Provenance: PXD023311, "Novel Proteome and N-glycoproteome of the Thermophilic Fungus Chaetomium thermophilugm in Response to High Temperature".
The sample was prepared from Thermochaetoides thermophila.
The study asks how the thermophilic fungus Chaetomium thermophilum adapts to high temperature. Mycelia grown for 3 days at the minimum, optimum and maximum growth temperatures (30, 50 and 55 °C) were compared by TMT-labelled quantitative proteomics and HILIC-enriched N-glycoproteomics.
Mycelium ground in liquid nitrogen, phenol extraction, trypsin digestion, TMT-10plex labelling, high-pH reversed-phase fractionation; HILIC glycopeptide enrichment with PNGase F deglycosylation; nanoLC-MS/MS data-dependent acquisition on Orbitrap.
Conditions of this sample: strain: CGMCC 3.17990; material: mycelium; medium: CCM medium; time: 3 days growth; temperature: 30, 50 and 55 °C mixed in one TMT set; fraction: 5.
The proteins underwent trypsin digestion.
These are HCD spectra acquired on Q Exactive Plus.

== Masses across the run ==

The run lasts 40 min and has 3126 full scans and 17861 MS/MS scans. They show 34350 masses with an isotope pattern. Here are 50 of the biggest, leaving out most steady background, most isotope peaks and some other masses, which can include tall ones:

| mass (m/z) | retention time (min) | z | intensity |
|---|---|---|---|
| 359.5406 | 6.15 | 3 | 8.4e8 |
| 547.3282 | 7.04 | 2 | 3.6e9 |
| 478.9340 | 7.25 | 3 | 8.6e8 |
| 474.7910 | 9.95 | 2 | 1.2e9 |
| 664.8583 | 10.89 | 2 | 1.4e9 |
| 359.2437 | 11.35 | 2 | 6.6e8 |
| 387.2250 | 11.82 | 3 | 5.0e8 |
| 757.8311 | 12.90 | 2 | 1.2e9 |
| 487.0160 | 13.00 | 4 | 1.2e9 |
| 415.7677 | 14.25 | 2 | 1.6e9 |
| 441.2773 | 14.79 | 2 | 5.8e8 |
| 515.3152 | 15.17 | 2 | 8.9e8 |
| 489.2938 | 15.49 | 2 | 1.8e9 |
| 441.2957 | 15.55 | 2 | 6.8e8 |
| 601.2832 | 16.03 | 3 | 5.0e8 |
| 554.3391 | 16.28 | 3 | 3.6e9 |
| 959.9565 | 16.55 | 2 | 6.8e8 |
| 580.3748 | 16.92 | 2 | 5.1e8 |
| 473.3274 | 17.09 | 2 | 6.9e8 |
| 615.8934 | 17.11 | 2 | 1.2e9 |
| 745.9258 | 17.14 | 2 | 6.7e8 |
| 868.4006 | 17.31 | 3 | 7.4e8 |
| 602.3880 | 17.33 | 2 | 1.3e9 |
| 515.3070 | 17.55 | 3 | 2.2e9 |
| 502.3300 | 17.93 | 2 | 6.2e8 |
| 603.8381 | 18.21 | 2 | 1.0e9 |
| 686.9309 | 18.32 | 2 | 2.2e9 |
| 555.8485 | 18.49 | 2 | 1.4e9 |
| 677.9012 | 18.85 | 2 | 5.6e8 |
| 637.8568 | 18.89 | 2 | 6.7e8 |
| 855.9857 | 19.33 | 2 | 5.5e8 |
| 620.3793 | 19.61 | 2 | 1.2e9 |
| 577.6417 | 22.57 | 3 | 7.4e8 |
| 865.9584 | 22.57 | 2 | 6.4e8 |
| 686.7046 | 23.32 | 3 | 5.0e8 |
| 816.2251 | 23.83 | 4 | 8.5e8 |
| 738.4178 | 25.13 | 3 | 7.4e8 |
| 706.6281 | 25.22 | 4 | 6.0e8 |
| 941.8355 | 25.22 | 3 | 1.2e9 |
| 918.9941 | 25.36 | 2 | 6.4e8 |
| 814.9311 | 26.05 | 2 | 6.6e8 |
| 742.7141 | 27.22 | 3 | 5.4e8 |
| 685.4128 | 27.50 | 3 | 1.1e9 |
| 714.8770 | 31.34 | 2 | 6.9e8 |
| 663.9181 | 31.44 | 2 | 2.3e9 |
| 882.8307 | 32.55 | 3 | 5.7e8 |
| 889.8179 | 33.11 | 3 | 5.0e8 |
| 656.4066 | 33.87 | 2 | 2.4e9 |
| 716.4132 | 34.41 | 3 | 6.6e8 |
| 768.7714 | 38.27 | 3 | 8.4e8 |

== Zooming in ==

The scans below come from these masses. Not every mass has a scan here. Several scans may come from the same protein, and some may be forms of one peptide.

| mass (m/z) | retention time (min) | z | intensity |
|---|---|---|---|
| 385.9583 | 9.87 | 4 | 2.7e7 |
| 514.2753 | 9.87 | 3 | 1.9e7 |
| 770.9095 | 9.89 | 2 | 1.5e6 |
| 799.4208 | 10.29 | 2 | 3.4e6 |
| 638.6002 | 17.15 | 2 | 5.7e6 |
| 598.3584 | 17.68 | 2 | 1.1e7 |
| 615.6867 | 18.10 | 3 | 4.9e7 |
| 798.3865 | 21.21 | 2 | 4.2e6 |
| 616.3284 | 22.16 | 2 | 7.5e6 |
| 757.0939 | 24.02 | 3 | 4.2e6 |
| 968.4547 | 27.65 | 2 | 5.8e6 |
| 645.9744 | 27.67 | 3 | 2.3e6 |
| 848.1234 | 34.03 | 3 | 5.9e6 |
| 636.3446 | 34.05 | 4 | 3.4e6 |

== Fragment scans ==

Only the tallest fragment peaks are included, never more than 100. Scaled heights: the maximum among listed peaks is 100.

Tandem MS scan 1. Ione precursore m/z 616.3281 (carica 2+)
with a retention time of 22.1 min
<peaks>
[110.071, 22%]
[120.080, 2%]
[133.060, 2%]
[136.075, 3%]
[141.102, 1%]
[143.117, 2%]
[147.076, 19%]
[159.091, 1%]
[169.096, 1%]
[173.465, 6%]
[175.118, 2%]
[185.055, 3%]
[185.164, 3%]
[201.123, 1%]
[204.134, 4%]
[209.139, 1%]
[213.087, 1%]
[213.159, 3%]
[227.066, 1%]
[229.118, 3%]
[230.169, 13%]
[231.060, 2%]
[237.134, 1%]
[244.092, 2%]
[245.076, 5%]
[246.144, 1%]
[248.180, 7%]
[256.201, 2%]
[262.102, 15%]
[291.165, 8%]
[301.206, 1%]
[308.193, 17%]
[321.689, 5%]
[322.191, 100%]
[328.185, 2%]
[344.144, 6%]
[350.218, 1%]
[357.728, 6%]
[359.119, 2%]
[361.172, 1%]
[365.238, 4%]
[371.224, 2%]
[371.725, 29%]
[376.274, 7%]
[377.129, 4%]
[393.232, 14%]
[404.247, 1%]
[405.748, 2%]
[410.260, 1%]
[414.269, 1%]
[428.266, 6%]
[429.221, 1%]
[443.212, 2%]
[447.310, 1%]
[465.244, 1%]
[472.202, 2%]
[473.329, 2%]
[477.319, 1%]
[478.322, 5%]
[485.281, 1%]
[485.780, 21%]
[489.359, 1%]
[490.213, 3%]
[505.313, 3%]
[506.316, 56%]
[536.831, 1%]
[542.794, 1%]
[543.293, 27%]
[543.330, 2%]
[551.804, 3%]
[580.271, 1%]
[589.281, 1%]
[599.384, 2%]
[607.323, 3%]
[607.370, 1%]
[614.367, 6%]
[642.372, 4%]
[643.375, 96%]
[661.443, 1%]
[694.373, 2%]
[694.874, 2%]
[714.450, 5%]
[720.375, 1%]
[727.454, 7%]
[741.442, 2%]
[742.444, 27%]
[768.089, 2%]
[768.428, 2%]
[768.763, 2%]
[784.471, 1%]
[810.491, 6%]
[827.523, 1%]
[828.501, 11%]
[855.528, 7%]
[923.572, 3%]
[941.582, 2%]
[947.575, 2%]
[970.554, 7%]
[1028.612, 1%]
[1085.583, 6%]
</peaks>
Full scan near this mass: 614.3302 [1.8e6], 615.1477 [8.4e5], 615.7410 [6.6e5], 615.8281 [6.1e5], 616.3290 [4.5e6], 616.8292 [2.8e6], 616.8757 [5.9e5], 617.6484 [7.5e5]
Candidate peptides: {"[+229.1629]-YLHVLDDQ": "very high"}
From: NADH dehydrogenase (Ubiquinone)-like protein (CTHT_0048740, G0SB35, Chaetomium thermophilum)
Labelled peaks: H immonium at 110.071 | Y immonium at 136.075 | y1 at 147.076 | int. VL-CO at 185.164 | int. LD-CO at 201.123 | int. HV-CO at 209.139 | int. VL at 213.159 | int. LD at 229.118 | intact tag at 230.169 | int. DD at 231.060 | int. HV at 237.134 | y2-H2O at 244.092 | y2-NH3 at 245.076 | y2 at 262.102 | int. VLD at 328.185 | int. LDD at 344.144 | int. LHV at 350.218 | y3-H2O at 359.119 | a1 at 365.238 | b4 2+ at 371.725 | y3 at 377.129 | b1 at 393.232 | b5 2+ at 428.266 | int. VLDD at 443.212 | int. HVLD at 465.244 | y4-H2O at 472.202 | a2 at 478.322 | b6 2+ at 485.780 | y4 at 490.213 | b2 at 506.316 | b7 2+ at 543.293 | y5 at 589.281 | precursor-H2O 2+ at 607.323 | b3 at 643.375 | a4 at 714.450 | b4 at 742.444 | b5 at 855.528 | b6 at 970.554 | b7 at 1085.583

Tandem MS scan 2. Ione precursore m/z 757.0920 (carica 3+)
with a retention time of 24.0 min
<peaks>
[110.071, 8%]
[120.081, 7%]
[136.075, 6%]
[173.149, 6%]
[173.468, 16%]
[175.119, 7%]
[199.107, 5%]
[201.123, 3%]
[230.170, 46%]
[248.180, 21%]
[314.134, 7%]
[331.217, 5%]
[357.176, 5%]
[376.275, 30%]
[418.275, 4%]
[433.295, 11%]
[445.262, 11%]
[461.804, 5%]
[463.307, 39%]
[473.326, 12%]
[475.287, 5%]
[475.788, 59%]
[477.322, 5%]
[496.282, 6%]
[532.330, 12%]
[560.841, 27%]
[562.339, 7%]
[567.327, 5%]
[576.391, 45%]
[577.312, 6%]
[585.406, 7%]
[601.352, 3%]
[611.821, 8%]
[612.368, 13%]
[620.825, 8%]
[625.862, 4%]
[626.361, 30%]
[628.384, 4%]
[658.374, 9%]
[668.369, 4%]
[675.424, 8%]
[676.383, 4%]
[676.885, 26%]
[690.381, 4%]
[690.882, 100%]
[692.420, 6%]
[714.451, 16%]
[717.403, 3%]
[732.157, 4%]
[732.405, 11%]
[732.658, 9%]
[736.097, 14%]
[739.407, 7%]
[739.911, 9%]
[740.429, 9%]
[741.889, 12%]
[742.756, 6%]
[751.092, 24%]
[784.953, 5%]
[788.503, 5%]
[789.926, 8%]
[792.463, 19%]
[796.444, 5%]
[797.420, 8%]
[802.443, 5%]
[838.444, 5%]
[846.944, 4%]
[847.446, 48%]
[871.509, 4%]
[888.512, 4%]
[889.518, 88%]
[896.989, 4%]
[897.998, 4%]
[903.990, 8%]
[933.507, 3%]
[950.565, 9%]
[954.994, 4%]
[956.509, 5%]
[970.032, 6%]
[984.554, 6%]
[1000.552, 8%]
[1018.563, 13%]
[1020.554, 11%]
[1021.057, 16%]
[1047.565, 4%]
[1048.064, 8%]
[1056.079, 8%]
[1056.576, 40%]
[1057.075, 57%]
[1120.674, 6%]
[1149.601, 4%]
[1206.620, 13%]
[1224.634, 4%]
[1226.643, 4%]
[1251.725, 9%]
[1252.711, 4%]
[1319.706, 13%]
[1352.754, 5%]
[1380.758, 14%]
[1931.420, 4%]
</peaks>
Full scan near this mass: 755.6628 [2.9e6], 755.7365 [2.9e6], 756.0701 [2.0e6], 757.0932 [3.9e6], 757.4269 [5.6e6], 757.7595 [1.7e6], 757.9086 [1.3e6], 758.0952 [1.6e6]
Candidate peptides: {"[+229.1629]-TFK[+229.1629]DLGMEPTDISK[+229.1629]": "very high"}
From: NADH dehydrogenase (Ubiquinone)-like protein (CTHT_0048740, G0SB35, Chaetomium thermophilum)
Labelled peaks: F immonium at 120.081 | int. PT at 199.107 | int. IS at 201.123 | intact tag at 230.170 | int. PTD at 314.134 | b1 at 331.217 | y1 at 376.275 | b3 2+ at 418.275 | y6 2+ at 445.262 | y2 at 463.307 | b4 2+ at 475.788 | b5 2+ at 532.330 | b6 2+ at 560.841 | y3 at 576.391 | b7 2+ at 626.361 | b8 2+ at 690.882 | b9 2+ at 739.407 | b9 2+ 13C at 739.911 | precursor-H2O 3+ at 751.092 | b10 2+ at 789.926 | y5 at 792.463 | b11-H2O 2+ at 838.444 | b11 2+ at 847.446 | y6-H2O at 871.509 | y6 at 889.518 | b12 2+ at 903.990 | b4 at 950.565 | y13 2+ at 970.032 | y7-H2O at 1000.552 | y7 at 1018.563 | b6 at 1120.674 | y8 at 1149.601 | y9 at 1206.620 | b7 at 1251.725 | y10 at 1319.706 | a8 at 1352.754 | b8 at 1380.758

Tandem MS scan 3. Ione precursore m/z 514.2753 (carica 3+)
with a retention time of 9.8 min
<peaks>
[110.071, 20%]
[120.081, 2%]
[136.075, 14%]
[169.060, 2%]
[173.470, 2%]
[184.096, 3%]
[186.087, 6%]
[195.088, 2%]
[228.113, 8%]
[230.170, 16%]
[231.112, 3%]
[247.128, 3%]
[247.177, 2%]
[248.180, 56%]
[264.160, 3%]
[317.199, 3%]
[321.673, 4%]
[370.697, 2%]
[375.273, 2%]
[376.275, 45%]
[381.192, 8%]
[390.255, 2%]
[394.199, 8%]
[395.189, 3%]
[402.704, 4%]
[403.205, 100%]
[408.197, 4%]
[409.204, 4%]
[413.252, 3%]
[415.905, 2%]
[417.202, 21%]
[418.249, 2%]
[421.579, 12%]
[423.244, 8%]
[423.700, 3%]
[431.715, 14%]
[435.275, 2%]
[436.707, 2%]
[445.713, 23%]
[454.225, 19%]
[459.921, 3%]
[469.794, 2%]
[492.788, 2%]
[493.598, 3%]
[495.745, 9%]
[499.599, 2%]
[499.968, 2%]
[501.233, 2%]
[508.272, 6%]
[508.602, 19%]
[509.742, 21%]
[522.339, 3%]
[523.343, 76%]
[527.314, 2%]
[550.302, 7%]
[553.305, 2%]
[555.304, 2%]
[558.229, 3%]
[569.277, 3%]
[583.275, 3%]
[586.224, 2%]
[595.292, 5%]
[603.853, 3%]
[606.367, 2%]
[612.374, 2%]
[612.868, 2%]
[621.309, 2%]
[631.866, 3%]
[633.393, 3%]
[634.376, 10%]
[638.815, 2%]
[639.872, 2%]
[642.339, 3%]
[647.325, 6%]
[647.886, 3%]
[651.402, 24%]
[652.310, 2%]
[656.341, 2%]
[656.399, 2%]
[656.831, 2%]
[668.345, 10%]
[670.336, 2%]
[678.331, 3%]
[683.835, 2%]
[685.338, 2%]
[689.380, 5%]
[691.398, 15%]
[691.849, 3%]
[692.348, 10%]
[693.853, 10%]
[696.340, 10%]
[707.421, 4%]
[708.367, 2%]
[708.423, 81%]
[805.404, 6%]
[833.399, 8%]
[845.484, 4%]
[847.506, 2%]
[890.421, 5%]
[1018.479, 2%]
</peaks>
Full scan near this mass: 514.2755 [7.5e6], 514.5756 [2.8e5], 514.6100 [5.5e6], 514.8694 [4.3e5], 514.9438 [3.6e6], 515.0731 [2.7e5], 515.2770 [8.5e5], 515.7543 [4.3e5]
Candidate peptides: {"[+229.1629]-YDSTHGQFK[+229.1629]": "very high"}
From: Glyceraldehyde-3-phosphate dehydrogenase (CTHT_0004880, G0RXZ8, Chaetomium thermophilum)
Labelled peaks: H immonium at 110.071 | F immonium at 120.081 | Y immonium at 136.075 | int. GQ at 186.087 | int. HG at 195.088 | intact tag at 230.170 | y1 at 376.275 | b5-H2O 2+ at 408.197 | b5 2+ at 417.202 | y5 2+ at 423.244 | b6-H2O 2+ at 436.707 | b6 2+ at 445.713 | b7-NH3 2+ at 501.233 | precursor-H2O 3+ at 508.272 | precursor-NH3 3+ at 508.602 | b7 2+ at 509.742 | y2 at 523.343 | b8 2+ at 583.275 | b3 at 595.292 | y3-H2O at 633.393 | y3-NH3 at 634.376 | y3 at 651.402 | a4 at 668.345 | b4-H2O at 678.331 | y4-NH3 at 691.398 | b4 at 696.340 | y4 at 708.423 | a5 at 805.404 | b5 at 833.399 | y5 at 845.484 | b6 at 890.421 | b7 at 1018.479

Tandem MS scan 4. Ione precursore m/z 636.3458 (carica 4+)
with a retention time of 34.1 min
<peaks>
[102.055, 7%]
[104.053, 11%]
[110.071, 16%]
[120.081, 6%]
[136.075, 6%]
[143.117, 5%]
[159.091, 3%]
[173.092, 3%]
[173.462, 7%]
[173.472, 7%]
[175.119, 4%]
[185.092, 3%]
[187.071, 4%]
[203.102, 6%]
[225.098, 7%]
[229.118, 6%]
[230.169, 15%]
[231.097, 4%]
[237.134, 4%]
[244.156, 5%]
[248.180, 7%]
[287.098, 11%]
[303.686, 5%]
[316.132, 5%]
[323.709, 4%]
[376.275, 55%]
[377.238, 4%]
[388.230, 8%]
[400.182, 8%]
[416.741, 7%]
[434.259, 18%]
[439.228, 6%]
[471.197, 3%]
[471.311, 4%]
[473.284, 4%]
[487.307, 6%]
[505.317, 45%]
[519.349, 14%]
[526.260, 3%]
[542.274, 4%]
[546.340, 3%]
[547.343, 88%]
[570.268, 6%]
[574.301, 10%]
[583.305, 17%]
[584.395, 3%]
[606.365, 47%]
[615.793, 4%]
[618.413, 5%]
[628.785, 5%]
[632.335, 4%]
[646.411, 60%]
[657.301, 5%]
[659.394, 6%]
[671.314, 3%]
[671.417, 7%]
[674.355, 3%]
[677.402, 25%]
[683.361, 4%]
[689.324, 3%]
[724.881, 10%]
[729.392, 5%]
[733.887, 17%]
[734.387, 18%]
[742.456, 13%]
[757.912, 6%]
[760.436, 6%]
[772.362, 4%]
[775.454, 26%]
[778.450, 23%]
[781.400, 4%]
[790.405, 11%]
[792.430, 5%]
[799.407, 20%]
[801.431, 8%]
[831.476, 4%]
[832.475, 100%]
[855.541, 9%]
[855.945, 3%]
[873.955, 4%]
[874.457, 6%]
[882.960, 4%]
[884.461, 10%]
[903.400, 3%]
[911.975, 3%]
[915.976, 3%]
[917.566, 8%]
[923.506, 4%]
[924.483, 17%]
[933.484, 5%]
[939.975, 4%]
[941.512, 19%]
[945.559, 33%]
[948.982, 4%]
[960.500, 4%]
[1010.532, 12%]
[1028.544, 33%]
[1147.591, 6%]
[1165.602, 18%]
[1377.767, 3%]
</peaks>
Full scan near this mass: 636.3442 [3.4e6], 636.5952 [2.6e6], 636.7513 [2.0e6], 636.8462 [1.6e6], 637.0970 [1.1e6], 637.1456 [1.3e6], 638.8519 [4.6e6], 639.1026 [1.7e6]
Candidate peptides: {"[+229.1629]-FGIVEGLMTTVHSYTATQ[+0.9840]K[+229.1629]": "very high"}
From: Glyceraldehyde-3-phosphate dehydrogenase (CTHT_0004880, G0RXZ8, Chaetomium thermophilum)
Labelled peaks: E immonium at 102.055 | M immonium at 104.053 | H immonium at 110.071 | F immonium at 120.081 | Y immonium at 136.075 | int. TA at 173.092 | int. TT-H2O at 185.092 | int. EG at 187.071 | int. TT at 203.102 | int. HS at 225.098 | int. VE at 229.118 | intact tag at 230.169 | int. TQ[+0.9840] at 231.097 | int. VH at 237.134 | y3 2+ at 303.686 | y1 at 376.275 | b1 at 377.238 | b2 at 434.259 | int. TTVH at 439.228 | y2-H2O at 487.307 | y2 at 505.317 | a3 at 519.349 | b3 at 547.343 | y8-H2O 2+ at 574.301 | y8 2+ at 583.305 | y3 at 606.365 | a4 at 618.413 | b4 at 646.411 | y4-H2O at 659.394 | y10-H2O 2+ at 674.355 | y4 at 677.402 | y10 2+ at 683.361 | y11-H2O 2+ at 724.881 | y11 2+ at 733.887 | y11 2+ 13C at 734.387 | b12 2+ at 757.912 | y5-H2O at 760.436 | b5 at 775.454 | y5 at 778.450 | y12-H2O 2+ at 790.405 | b13-H2O 2+ at 792.430 | y12 2+ at 799.407 | b13 2+ at 801.431 | b6 at 832.475 | y13 2+ at 855.945 | b14-H2O 2+ at 873.955 | b14-H2O 2+ 13C at 874.457 | b14 2+ at 882.960 | y14 2+ at 884.461 | a7 at 917.566 | y6-H2O at 923.506 | y6-NH3 at 924.483 | b15 2+ at 933.484 | y15-H2O 2+ at 939.975 | y6 at 941.512 | b7 at 945.559 | y15 2+ at 948.982 | y7-H2O at 1010.532 | y7 at 1028.544 | y8-H2O at 1147.591 | y8 at 1165.602 | b11 at 1377.767

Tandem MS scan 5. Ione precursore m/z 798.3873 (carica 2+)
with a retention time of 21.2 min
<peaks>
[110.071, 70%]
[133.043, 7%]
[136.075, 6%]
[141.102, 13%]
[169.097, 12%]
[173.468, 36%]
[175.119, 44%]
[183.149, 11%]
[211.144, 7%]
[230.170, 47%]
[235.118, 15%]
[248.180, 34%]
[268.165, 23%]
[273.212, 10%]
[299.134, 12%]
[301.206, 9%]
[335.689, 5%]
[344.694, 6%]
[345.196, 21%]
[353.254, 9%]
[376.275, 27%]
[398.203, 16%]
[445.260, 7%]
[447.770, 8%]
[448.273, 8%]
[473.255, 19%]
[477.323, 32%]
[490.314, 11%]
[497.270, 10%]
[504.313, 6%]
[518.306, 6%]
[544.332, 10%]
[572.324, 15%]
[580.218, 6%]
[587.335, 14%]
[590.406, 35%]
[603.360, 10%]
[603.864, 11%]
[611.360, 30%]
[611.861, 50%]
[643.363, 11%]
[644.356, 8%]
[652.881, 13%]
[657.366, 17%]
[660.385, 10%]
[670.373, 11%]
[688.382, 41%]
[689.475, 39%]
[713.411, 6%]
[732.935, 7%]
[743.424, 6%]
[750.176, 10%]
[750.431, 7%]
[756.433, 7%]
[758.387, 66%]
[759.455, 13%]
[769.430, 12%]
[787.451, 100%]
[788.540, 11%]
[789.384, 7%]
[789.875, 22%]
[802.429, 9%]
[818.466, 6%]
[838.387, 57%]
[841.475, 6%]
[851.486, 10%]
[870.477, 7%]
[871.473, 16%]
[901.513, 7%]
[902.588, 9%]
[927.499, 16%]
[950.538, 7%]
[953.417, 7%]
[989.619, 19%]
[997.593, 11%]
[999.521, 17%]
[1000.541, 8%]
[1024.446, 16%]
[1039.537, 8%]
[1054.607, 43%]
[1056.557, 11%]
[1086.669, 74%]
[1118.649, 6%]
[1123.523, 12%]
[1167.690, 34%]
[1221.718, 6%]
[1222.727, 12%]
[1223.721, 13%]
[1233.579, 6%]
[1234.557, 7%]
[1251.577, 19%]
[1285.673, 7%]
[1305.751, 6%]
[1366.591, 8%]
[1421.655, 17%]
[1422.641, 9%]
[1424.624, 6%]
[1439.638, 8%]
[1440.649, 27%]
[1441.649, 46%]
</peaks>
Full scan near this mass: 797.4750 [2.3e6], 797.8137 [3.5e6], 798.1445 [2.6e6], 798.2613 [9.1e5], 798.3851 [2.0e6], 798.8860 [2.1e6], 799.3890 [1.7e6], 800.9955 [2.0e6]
Candidate peptides: {"[+229.1629]-DQVADLQC[+57.0215]FDR": "very high"}
From: Putative cytochrome P450 protein (CTHT_0012430, G0S158, Chaetomium thermophilum)
Labelled peaks: C(cam) immonium at 133.043 | y1 at 175.119 | intact tag at 230.170 | b1 at 345.196 | a2 at 445.260 | b2 at 473.255 | a3 at 544.332 | b3 at 572.324 | y4-NH3 at 580.218 | b4 at 643.363 | b5 at 758.387 | precursor-H2O 2+ at 789.384 | precursor-NH3 2+ at 789.875 | y6 at 838.387 | b6 at 871.473 | y7 at 953.417 | b7 at 999.521 | y8 at 1024.446 | y9 at 1123.523 | y10-NH3 at 1234.557 | y10 at 1251.577 | b10 at 1421.655

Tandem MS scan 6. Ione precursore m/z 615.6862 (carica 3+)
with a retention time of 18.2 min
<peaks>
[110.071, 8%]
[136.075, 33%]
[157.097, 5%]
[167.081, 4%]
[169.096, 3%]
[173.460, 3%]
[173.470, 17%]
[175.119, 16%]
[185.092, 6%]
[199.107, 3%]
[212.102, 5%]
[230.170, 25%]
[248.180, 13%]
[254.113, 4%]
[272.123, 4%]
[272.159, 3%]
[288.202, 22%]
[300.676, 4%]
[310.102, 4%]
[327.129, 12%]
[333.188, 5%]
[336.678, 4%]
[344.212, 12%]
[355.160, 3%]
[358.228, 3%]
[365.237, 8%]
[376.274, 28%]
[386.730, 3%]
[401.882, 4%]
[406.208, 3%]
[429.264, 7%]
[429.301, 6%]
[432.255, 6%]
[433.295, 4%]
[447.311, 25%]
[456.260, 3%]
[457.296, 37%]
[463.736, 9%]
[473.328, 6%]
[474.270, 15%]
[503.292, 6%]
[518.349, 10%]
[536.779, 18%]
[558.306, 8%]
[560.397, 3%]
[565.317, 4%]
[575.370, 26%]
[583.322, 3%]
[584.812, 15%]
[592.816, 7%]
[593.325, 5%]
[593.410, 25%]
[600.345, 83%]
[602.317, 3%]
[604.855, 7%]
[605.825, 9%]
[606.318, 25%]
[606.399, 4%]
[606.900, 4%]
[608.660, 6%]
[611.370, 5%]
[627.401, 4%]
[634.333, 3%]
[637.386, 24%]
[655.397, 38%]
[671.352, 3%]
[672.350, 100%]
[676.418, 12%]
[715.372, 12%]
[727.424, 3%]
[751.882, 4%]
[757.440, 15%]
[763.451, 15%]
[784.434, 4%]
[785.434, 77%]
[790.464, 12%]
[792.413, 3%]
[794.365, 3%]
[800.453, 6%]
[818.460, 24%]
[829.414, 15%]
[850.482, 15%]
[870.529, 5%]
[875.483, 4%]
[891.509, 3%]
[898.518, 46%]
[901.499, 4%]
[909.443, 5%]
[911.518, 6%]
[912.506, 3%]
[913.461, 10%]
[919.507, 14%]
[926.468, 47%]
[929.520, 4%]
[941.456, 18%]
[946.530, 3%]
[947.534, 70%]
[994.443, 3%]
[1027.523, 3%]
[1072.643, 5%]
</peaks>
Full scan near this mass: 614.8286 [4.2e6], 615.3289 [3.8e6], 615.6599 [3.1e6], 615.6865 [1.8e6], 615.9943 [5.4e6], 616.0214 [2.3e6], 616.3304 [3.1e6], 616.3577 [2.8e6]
Candidate peptides: {"[+229.1629]-GAAQ[+0.9840]NIIPSSTGAAK[+229.1629]": "high", "[+229.1629]-GAAQN[+0.9840]IIPSSTGAAK[+229.1629]": "very low"}
From: Glyceraldehyde-3-phosphate dehydrogenase (CTHT_0004880, G0RXZ8, Chaetomium thermophilum)
Labelled peaks for the leading candidate: intact tag at 230.170 | int. AAQ[+0.9840] at 272.123 | b2 at 358.228 | y1 at 376.274 | b3 at 429.264 | y2-H2O at 429.301 | y2 at 447.311 | y8 2+ at 474.270 | y3 at 518.349 | b4 at 558.306 | y4 at 575.370 | b5 at 672.350 | y5 at 676.418 | a6 at 757.440 | y6 at 763.451 | b6 at 785.434 | y7 at 850.482 | a7 at 870.529 | b7 at 898.518 | y8-H2O at 929.520 | y8 at 947.534

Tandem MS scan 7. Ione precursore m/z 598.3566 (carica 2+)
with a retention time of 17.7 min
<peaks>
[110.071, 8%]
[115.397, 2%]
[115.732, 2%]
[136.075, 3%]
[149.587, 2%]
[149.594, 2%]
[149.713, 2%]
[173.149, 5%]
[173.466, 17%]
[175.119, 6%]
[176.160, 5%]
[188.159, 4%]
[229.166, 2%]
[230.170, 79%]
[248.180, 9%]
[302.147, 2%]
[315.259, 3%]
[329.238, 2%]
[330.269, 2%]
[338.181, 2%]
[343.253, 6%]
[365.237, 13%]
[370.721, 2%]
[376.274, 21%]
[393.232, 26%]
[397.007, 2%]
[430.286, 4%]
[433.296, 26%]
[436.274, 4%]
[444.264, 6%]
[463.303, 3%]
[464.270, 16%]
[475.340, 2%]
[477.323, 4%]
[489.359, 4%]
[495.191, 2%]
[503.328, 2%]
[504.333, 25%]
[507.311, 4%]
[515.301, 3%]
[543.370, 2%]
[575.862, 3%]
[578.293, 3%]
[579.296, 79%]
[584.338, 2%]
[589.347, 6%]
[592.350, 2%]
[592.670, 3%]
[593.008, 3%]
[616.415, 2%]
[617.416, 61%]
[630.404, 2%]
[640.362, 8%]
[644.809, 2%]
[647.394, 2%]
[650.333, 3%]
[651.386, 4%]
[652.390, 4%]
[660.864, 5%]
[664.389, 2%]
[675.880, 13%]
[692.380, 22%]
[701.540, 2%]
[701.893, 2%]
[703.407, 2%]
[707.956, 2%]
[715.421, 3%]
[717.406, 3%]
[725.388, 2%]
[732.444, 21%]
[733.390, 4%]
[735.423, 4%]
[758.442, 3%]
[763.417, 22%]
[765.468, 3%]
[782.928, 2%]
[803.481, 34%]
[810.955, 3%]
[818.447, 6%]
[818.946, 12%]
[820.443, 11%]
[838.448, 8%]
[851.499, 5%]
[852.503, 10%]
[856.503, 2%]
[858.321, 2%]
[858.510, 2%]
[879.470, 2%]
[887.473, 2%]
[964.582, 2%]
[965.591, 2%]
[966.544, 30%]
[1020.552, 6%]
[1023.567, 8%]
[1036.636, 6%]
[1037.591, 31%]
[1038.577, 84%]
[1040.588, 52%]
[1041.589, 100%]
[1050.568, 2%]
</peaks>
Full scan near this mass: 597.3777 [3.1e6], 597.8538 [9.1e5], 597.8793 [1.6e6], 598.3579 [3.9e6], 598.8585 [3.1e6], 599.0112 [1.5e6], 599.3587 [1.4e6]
Candidate peptides: {"[+229.1629]-YADLAGK[+229.1629]": "very high"}
From: GYF domain-containing protein (CTHT_0064880, G0SG34, Chaetomium thermophilum)
Labelled peaks: Y immonium at 136.075 | intact tag at 230.170 | a1 at 365.237 | y1 at 376.274 | b1 at 393.232 | y2 at 433.296 | a2 at 436.274 | b2 at 464.270 | y3 at 504.333 | b3 at 579.296 | precursor-H2O 2+ at 589.347 | y4 at 617.416 | a4 at 664.389 | b4 at 692.380 | y5-NH3 at 715.421 | y5 at 732.444 | a5 at 735.423 | b5 at 763.417 | y6 at 803.481 | b6 at 820.443

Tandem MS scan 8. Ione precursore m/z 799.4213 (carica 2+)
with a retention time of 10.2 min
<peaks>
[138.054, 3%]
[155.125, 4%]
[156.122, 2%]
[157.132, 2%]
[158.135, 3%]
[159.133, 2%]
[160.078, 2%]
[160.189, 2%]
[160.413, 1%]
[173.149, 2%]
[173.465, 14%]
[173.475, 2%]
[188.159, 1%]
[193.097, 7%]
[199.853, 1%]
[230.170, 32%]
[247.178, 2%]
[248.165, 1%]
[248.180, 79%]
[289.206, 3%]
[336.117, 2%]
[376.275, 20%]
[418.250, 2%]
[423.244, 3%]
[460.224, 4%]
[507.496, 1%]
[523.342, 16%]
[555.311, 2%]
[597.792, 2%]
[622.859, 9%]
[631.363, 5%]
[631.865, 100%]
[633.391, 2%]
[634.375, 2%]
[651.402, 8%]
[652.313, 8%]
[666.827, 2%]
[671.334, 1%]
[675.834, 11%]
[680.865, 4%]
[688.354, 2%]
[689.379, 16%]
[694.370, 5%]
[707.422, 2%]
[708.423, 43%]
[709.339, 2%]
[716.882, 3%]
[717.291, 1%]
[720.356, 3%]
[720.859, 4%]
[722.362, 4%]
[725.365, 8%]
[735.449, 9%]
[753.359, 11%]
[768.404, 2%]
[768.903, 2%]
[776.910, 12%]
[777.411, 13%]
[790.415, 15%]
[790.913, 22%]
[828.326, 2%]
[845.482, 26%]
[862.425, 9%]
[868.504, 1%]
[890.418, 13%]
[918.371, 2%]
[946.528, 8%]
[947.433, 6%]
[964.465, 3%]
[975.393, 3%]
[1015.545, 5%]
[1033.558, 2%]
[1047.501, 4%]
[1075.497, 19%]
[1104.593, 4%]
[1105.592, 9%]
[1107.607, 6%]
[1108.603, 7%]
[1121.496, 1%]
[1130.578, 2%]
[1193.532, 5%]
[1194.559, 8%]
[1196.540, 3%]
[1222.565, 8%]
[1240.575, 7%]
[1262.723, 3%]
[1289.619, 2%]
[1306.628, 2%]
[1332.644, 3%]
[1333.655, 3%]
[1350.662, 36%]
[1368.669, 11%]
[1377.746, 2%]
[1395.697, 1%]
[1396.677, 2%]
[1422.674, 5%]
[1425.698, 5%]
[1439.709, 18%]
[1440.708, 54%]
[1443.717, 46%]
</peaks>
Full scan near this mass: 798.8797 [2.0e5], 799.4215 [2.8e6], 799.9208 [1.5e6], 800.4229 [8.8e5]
Against scan 3, the neutral mass is about 57.02 Da heavier. The peaks in common include scan 3's y1, y2, y3, y4, y5 and y5 2+. Shifted by that mass: that scan's b3 to 652.313, b4 to 753.359, b5 to 890.418, b6 to 947.433, b7 to 1075.497.
Candidate peptides: {"[+229.1629]-YD[+57.0215]STHGQFK[+229.1629]": "moderate"}
From: Glyceraldehyde-3-phosphate dehydrogenase (CTHT_0004880, G0RXZ8, Chaetomium thermophilum), if the peptide is right
Labelled peaks: intact tag at 230.170 | y1 at 376.275 | y5 2+ at 423.244 | y2 at 523.342 | y3-H2O at 633.391 | y3-NH3 at 634.375 | y3 at 651.402 | b3 at 652.313 | y4 at 708.423 | a4 at 725.365 | b4 at 753.359 | precursor-H2O 2+ at 790.415 | precursor-NH3 2+ at 790.913 | y5 at 845.482 | a5 at 862.425 | b5 at 890.418 | y6 at 946.528 | b6 at 947.433 | y7-H2O at 1015.545 | y7 at 1033.558 | a7 at 1047.501 | b7 at 1075.497 | b8 at 1222.565

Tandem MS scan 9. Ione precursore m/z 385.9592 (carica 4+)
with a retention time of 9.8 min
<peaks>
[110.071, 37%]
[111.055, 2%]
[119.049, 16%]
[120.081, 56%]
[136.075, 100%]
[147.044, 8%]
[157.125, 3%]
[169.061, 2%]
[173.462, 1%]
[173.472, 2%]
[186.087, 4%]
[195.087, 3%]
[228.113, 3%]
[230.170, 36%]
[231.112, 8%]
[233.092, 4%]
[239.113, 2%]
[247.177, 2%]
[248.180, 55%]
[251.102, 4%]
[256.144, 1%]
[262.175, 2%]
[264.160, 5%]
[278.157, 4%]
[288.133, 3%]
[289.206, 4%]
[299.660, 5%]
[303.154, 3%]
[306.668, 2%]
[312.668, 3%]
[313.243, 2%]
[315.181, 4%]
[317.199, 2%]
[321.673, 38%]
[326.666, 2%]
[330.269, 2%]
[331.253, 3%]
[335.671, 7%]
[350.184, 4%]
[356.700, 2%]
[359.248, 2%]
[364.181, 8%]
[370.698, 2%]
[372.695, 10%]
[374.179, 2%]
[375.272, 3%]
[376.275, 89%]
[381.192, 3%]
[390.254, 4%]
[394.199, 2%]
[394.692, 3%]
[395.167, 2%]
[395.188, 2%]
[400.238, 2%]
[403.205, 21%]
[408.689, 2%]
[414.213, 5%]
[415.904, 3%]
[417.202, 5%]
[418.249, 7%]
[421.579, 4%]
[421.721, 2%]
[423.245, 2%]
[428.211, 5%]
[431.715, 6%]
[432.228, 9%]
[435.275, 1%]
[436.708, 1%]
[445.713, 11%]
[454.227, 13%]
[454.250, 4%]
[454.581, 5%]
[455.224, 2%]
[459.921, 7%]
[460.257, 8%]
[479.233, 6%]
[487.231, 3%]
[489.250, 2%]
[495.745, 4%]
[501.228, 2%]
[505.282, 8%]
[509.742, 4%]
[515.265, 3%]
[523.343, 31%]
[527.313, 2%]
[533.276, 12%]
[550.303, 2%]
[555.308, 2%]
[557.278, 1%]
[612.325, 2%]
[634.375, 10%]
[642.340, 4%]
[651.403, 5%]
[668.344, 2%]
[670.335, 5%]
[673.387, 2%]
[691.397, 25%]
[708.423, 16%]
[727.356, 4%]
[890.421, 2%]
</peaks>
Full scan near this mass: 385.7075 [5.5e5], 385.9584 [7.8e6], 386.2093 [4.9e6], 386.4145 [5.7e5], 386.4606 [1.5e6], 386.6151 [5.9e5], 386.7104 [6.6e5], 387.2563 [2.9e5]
The same neutral mass as scan 3, at another charge and at about the same time. Shared peaks include that scan's b6, b6 2+, b7 2+, y1, y2, y3, y4 and y5 2+.
Candidate peptides: {"[+229.1629]-YDSTHGQFK[+229.1629]": "very high"}
From: Glyceraldehyde-3-phosphate dehydrogenase (CTHT_0004880, G0RXZ8, Chaetomium thermophilum)
Labelled peaks: H immonium at 110.071 | F immonium at 120.081 | Y immonium at 136.075 | int. GQ at 186.087 | int. HG at 195.087 | intact tag at 230.170 | int. TH at 239.113 | y2 2+ at 262.175 | y1-NH3 at 359.248 | y1 at 376.275 | b5 2+ at 417.202 | y5 2+ at 423.245 | b6-H2O 2+ at 436.708 | b6 2+ at 445.713 | b7-NH3 2+ at 501.228 | b7 2+ at 509.742 | y2 at 523.343 | y3-NH3 at 634.375 | y3 at 651.403 | y4-NH3 at 691.397 | y4 at 708.423 | b6 at 890.421

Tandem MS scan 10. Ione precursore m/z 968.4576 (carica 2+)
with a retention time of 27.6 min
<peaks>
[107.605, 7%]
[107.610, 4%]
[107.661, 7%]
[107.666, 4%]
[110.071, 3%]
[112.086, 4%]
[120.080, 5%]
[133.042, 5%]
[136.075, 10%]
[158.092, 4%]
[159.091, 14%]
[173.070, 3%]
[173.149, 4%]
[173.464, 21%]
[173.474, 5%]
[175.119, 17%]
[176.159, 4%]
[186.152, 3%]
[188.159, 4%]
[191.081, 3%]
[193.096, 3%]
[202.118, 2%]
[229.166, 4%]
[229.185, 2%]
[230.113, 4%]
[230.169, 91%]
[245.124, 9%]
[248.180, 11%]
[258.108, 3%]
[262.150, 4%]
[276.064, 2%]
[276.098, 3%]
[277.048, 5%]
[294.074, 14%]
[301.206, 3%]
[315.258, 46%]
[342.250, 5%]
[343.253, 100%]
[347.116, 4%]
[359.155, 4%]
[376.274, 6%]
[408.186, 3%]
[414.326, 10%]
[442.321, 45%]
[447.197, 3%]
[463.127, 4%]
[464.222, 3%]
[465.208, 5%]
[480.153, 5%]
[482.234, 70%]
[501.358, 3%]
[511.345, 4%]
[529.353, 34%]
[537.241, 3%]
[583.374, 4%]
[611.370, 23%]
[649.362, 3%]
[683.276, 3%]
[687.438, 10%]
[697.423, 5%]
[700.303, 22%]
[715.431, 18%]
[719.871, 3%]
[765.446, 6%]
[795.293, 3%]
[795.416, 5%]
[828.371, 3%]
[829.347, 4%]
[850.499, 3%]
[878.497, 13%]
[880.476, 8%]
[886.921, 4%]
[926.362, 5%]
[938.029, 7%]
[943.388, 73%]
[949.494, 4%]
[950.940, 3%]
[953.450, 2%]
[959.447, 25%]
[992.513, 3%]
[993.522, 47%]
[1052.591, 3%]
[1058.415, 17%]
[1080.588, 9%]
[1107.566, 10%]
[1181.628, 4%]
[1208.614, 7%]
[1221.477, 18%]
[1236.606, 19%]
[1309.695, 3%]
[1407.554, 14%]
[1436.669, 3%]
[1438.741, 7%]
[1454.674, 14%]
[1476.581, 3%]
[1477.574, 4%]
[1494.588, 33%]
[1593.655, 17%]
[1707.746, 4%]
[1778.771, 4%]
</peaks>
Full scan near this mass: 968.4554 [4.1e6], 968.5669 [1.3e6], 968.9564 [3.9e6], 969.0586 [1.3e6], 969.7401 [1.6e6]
Candidate peptides: {"[+229.1629]-LVSWYDNEW[+31.9898]GYSR": "high"}
From: Glyceraldehyde-3-phosphate dehydrogenase (CTHT_0004880, G0RXZ8, Chaetomium thermophilum)
Labelled peaks: R-NH3 immonium at 112.086 | Y immonium at 136.075 | y1-NH3 at 158.092 | W immonium at 159.091 | y1 at 175.119 | intact tag at 230.169 | y2-NH3 at 245.124 | y2 at 262.150 | int. W[+31.9898]G at 276.098 | a1 at 315.258 | b1 at 343.253 | y3-NH3 at 408.186 | a2 at 414.326 | b2 at 442.321 | y4-H2O at 464.222 | y4-NH3 at 465.208 | y4 at 482.234 | a3 at 501.358 | b3-H2O at 511.345 | b3 at 529.353 | y5-NH3 at 683.276 | a4 at 687.438 | b4-H2O at 697.423 | y5 at 700.303 | b4 at 715.431 | y6 at 829.347 | a5 at 850.499 | b5 at 878.497 | y7-NH3 at 926.362 | y7 at 943.388 | precursor-H2O 2+ at 959.447 | b6 at 993.522 | y8 at 1058.415 | b7 at 1107.566 | a8 at 1208.614 | y9 at 1221.477 | b8 at 1236.606 | y10 at 1407.554 | b9-H2O at 1436.669 | b9 at 1454.674 | y11-H2O at 1476.581 | y11-NH3 at 1477.574 | y11 at 1494.588 | y12 at 1593.655

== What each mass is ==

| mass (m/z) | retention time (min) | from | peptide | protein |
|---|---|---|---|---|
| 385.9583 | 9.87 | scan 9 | [+229.1629]-YDSTHGQFK[+229.1629] | Glyceraldehyde-3-phosphate dehydrogenase (G0RXZ8) |
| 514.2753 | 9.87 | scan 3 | [+229.1629]-YDSTHGQFK[+229.1629] | Glyceraldehyde-3-phosphate dehydrogenase (G0RXZ8) |
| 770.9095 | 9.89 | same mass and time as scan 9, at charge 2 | [+229.1629]-YDSTHGQFK[+229.1629] | Glyceraldehyde-3-phosphate dehydrogenase (G0RXZ8) |
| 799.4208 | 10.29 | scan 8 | [+229.1629]-YD[+57.0215]STHGQFK[+229.1629] (uncertain) | Glyceraldehyde-3-phosphate dehydrogenase (G0RXZ8), if the peptide is right |
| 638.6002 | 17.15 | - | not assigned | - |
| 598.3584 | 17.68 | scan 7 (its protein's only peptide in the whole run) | [+229.1629]-YADLAGK[+229.1629] | GYF domain-containing protein (G0SG34) (rests on one peptide) |
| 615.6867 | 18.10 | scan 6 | [+229.1629]-GAAQ[+0.9840]NIIPSSTGAAK[+229.1629] (site uncertain) | Glyceraldehyde-3-phosphate dehydrogenase (G0RXZ8) |
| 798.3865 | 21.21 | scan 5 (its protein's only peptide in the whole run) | [+229.1629]-DQVADLQC[+57.0215]FDR | Putative cytochrome P450 protein (G0S158) (rests on one peptide) |
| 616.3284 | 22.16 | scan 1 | [+229.1629]-YLHVLDDQ | NADH dehydrogenase (Ubiquinone)-like protein (G0SB35) |
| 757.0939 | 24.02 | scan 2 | [+229.1629]-TFK[+229.1629]DLGMEPTDISK[+229.1629] | NADH dehydrogenase (Ubiquinone)-like protein (G0SB35) |
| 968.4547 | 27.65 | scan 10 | [+229.1629]-LVSWYDNEW[+31.9898]GYSR | Glyceraldehyde-3-phosphate dehydrogenase (G0RXZ8) |
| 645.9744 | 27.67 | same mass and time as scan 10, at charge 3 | [+229.1629]-LVSWYDNEW[+31.9898]GYSR | Glyceraldehyde-3-phosphate dehydrogenase (G0RXZ8) |
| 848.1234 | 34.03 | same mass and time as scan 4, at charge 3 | [+229.1629]-FGIVEGLMTTVHSYTATQ[+0.9840]K[+229.1629] | Glyceraldehyde-3-phosphate dehydrogenase (G0RXZ8) |
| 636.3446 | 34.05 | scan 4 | [+229.1629]-FGIVEGLMTTVHSYTATQ[+0.9840]K[+229.1629] | Glyceraldehyde-3-phosphate dehydrogenase (G0RXZ8) |

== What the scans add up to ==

- Scans 1 and 2: 2 peptides of NADH dehydrogenase (Ubiquinone)-like protein (CTHT_0048740, G0SB35, Chaetomium thermophilum). These scans cover residues 317-330 and 361-368 of its 368 residues.
- Scans 3, 4, 6, 9 and 10: 4 peptides of Glyceraldehyde-3-phosphate dehydrogenase (CTHT_0004880, G0RXZ8, Chaetomium thermophilum). These scans cover residues 48-56, 167-185, 200-214 and 309-321 of its 338 residues. Scan 8 may belong here too.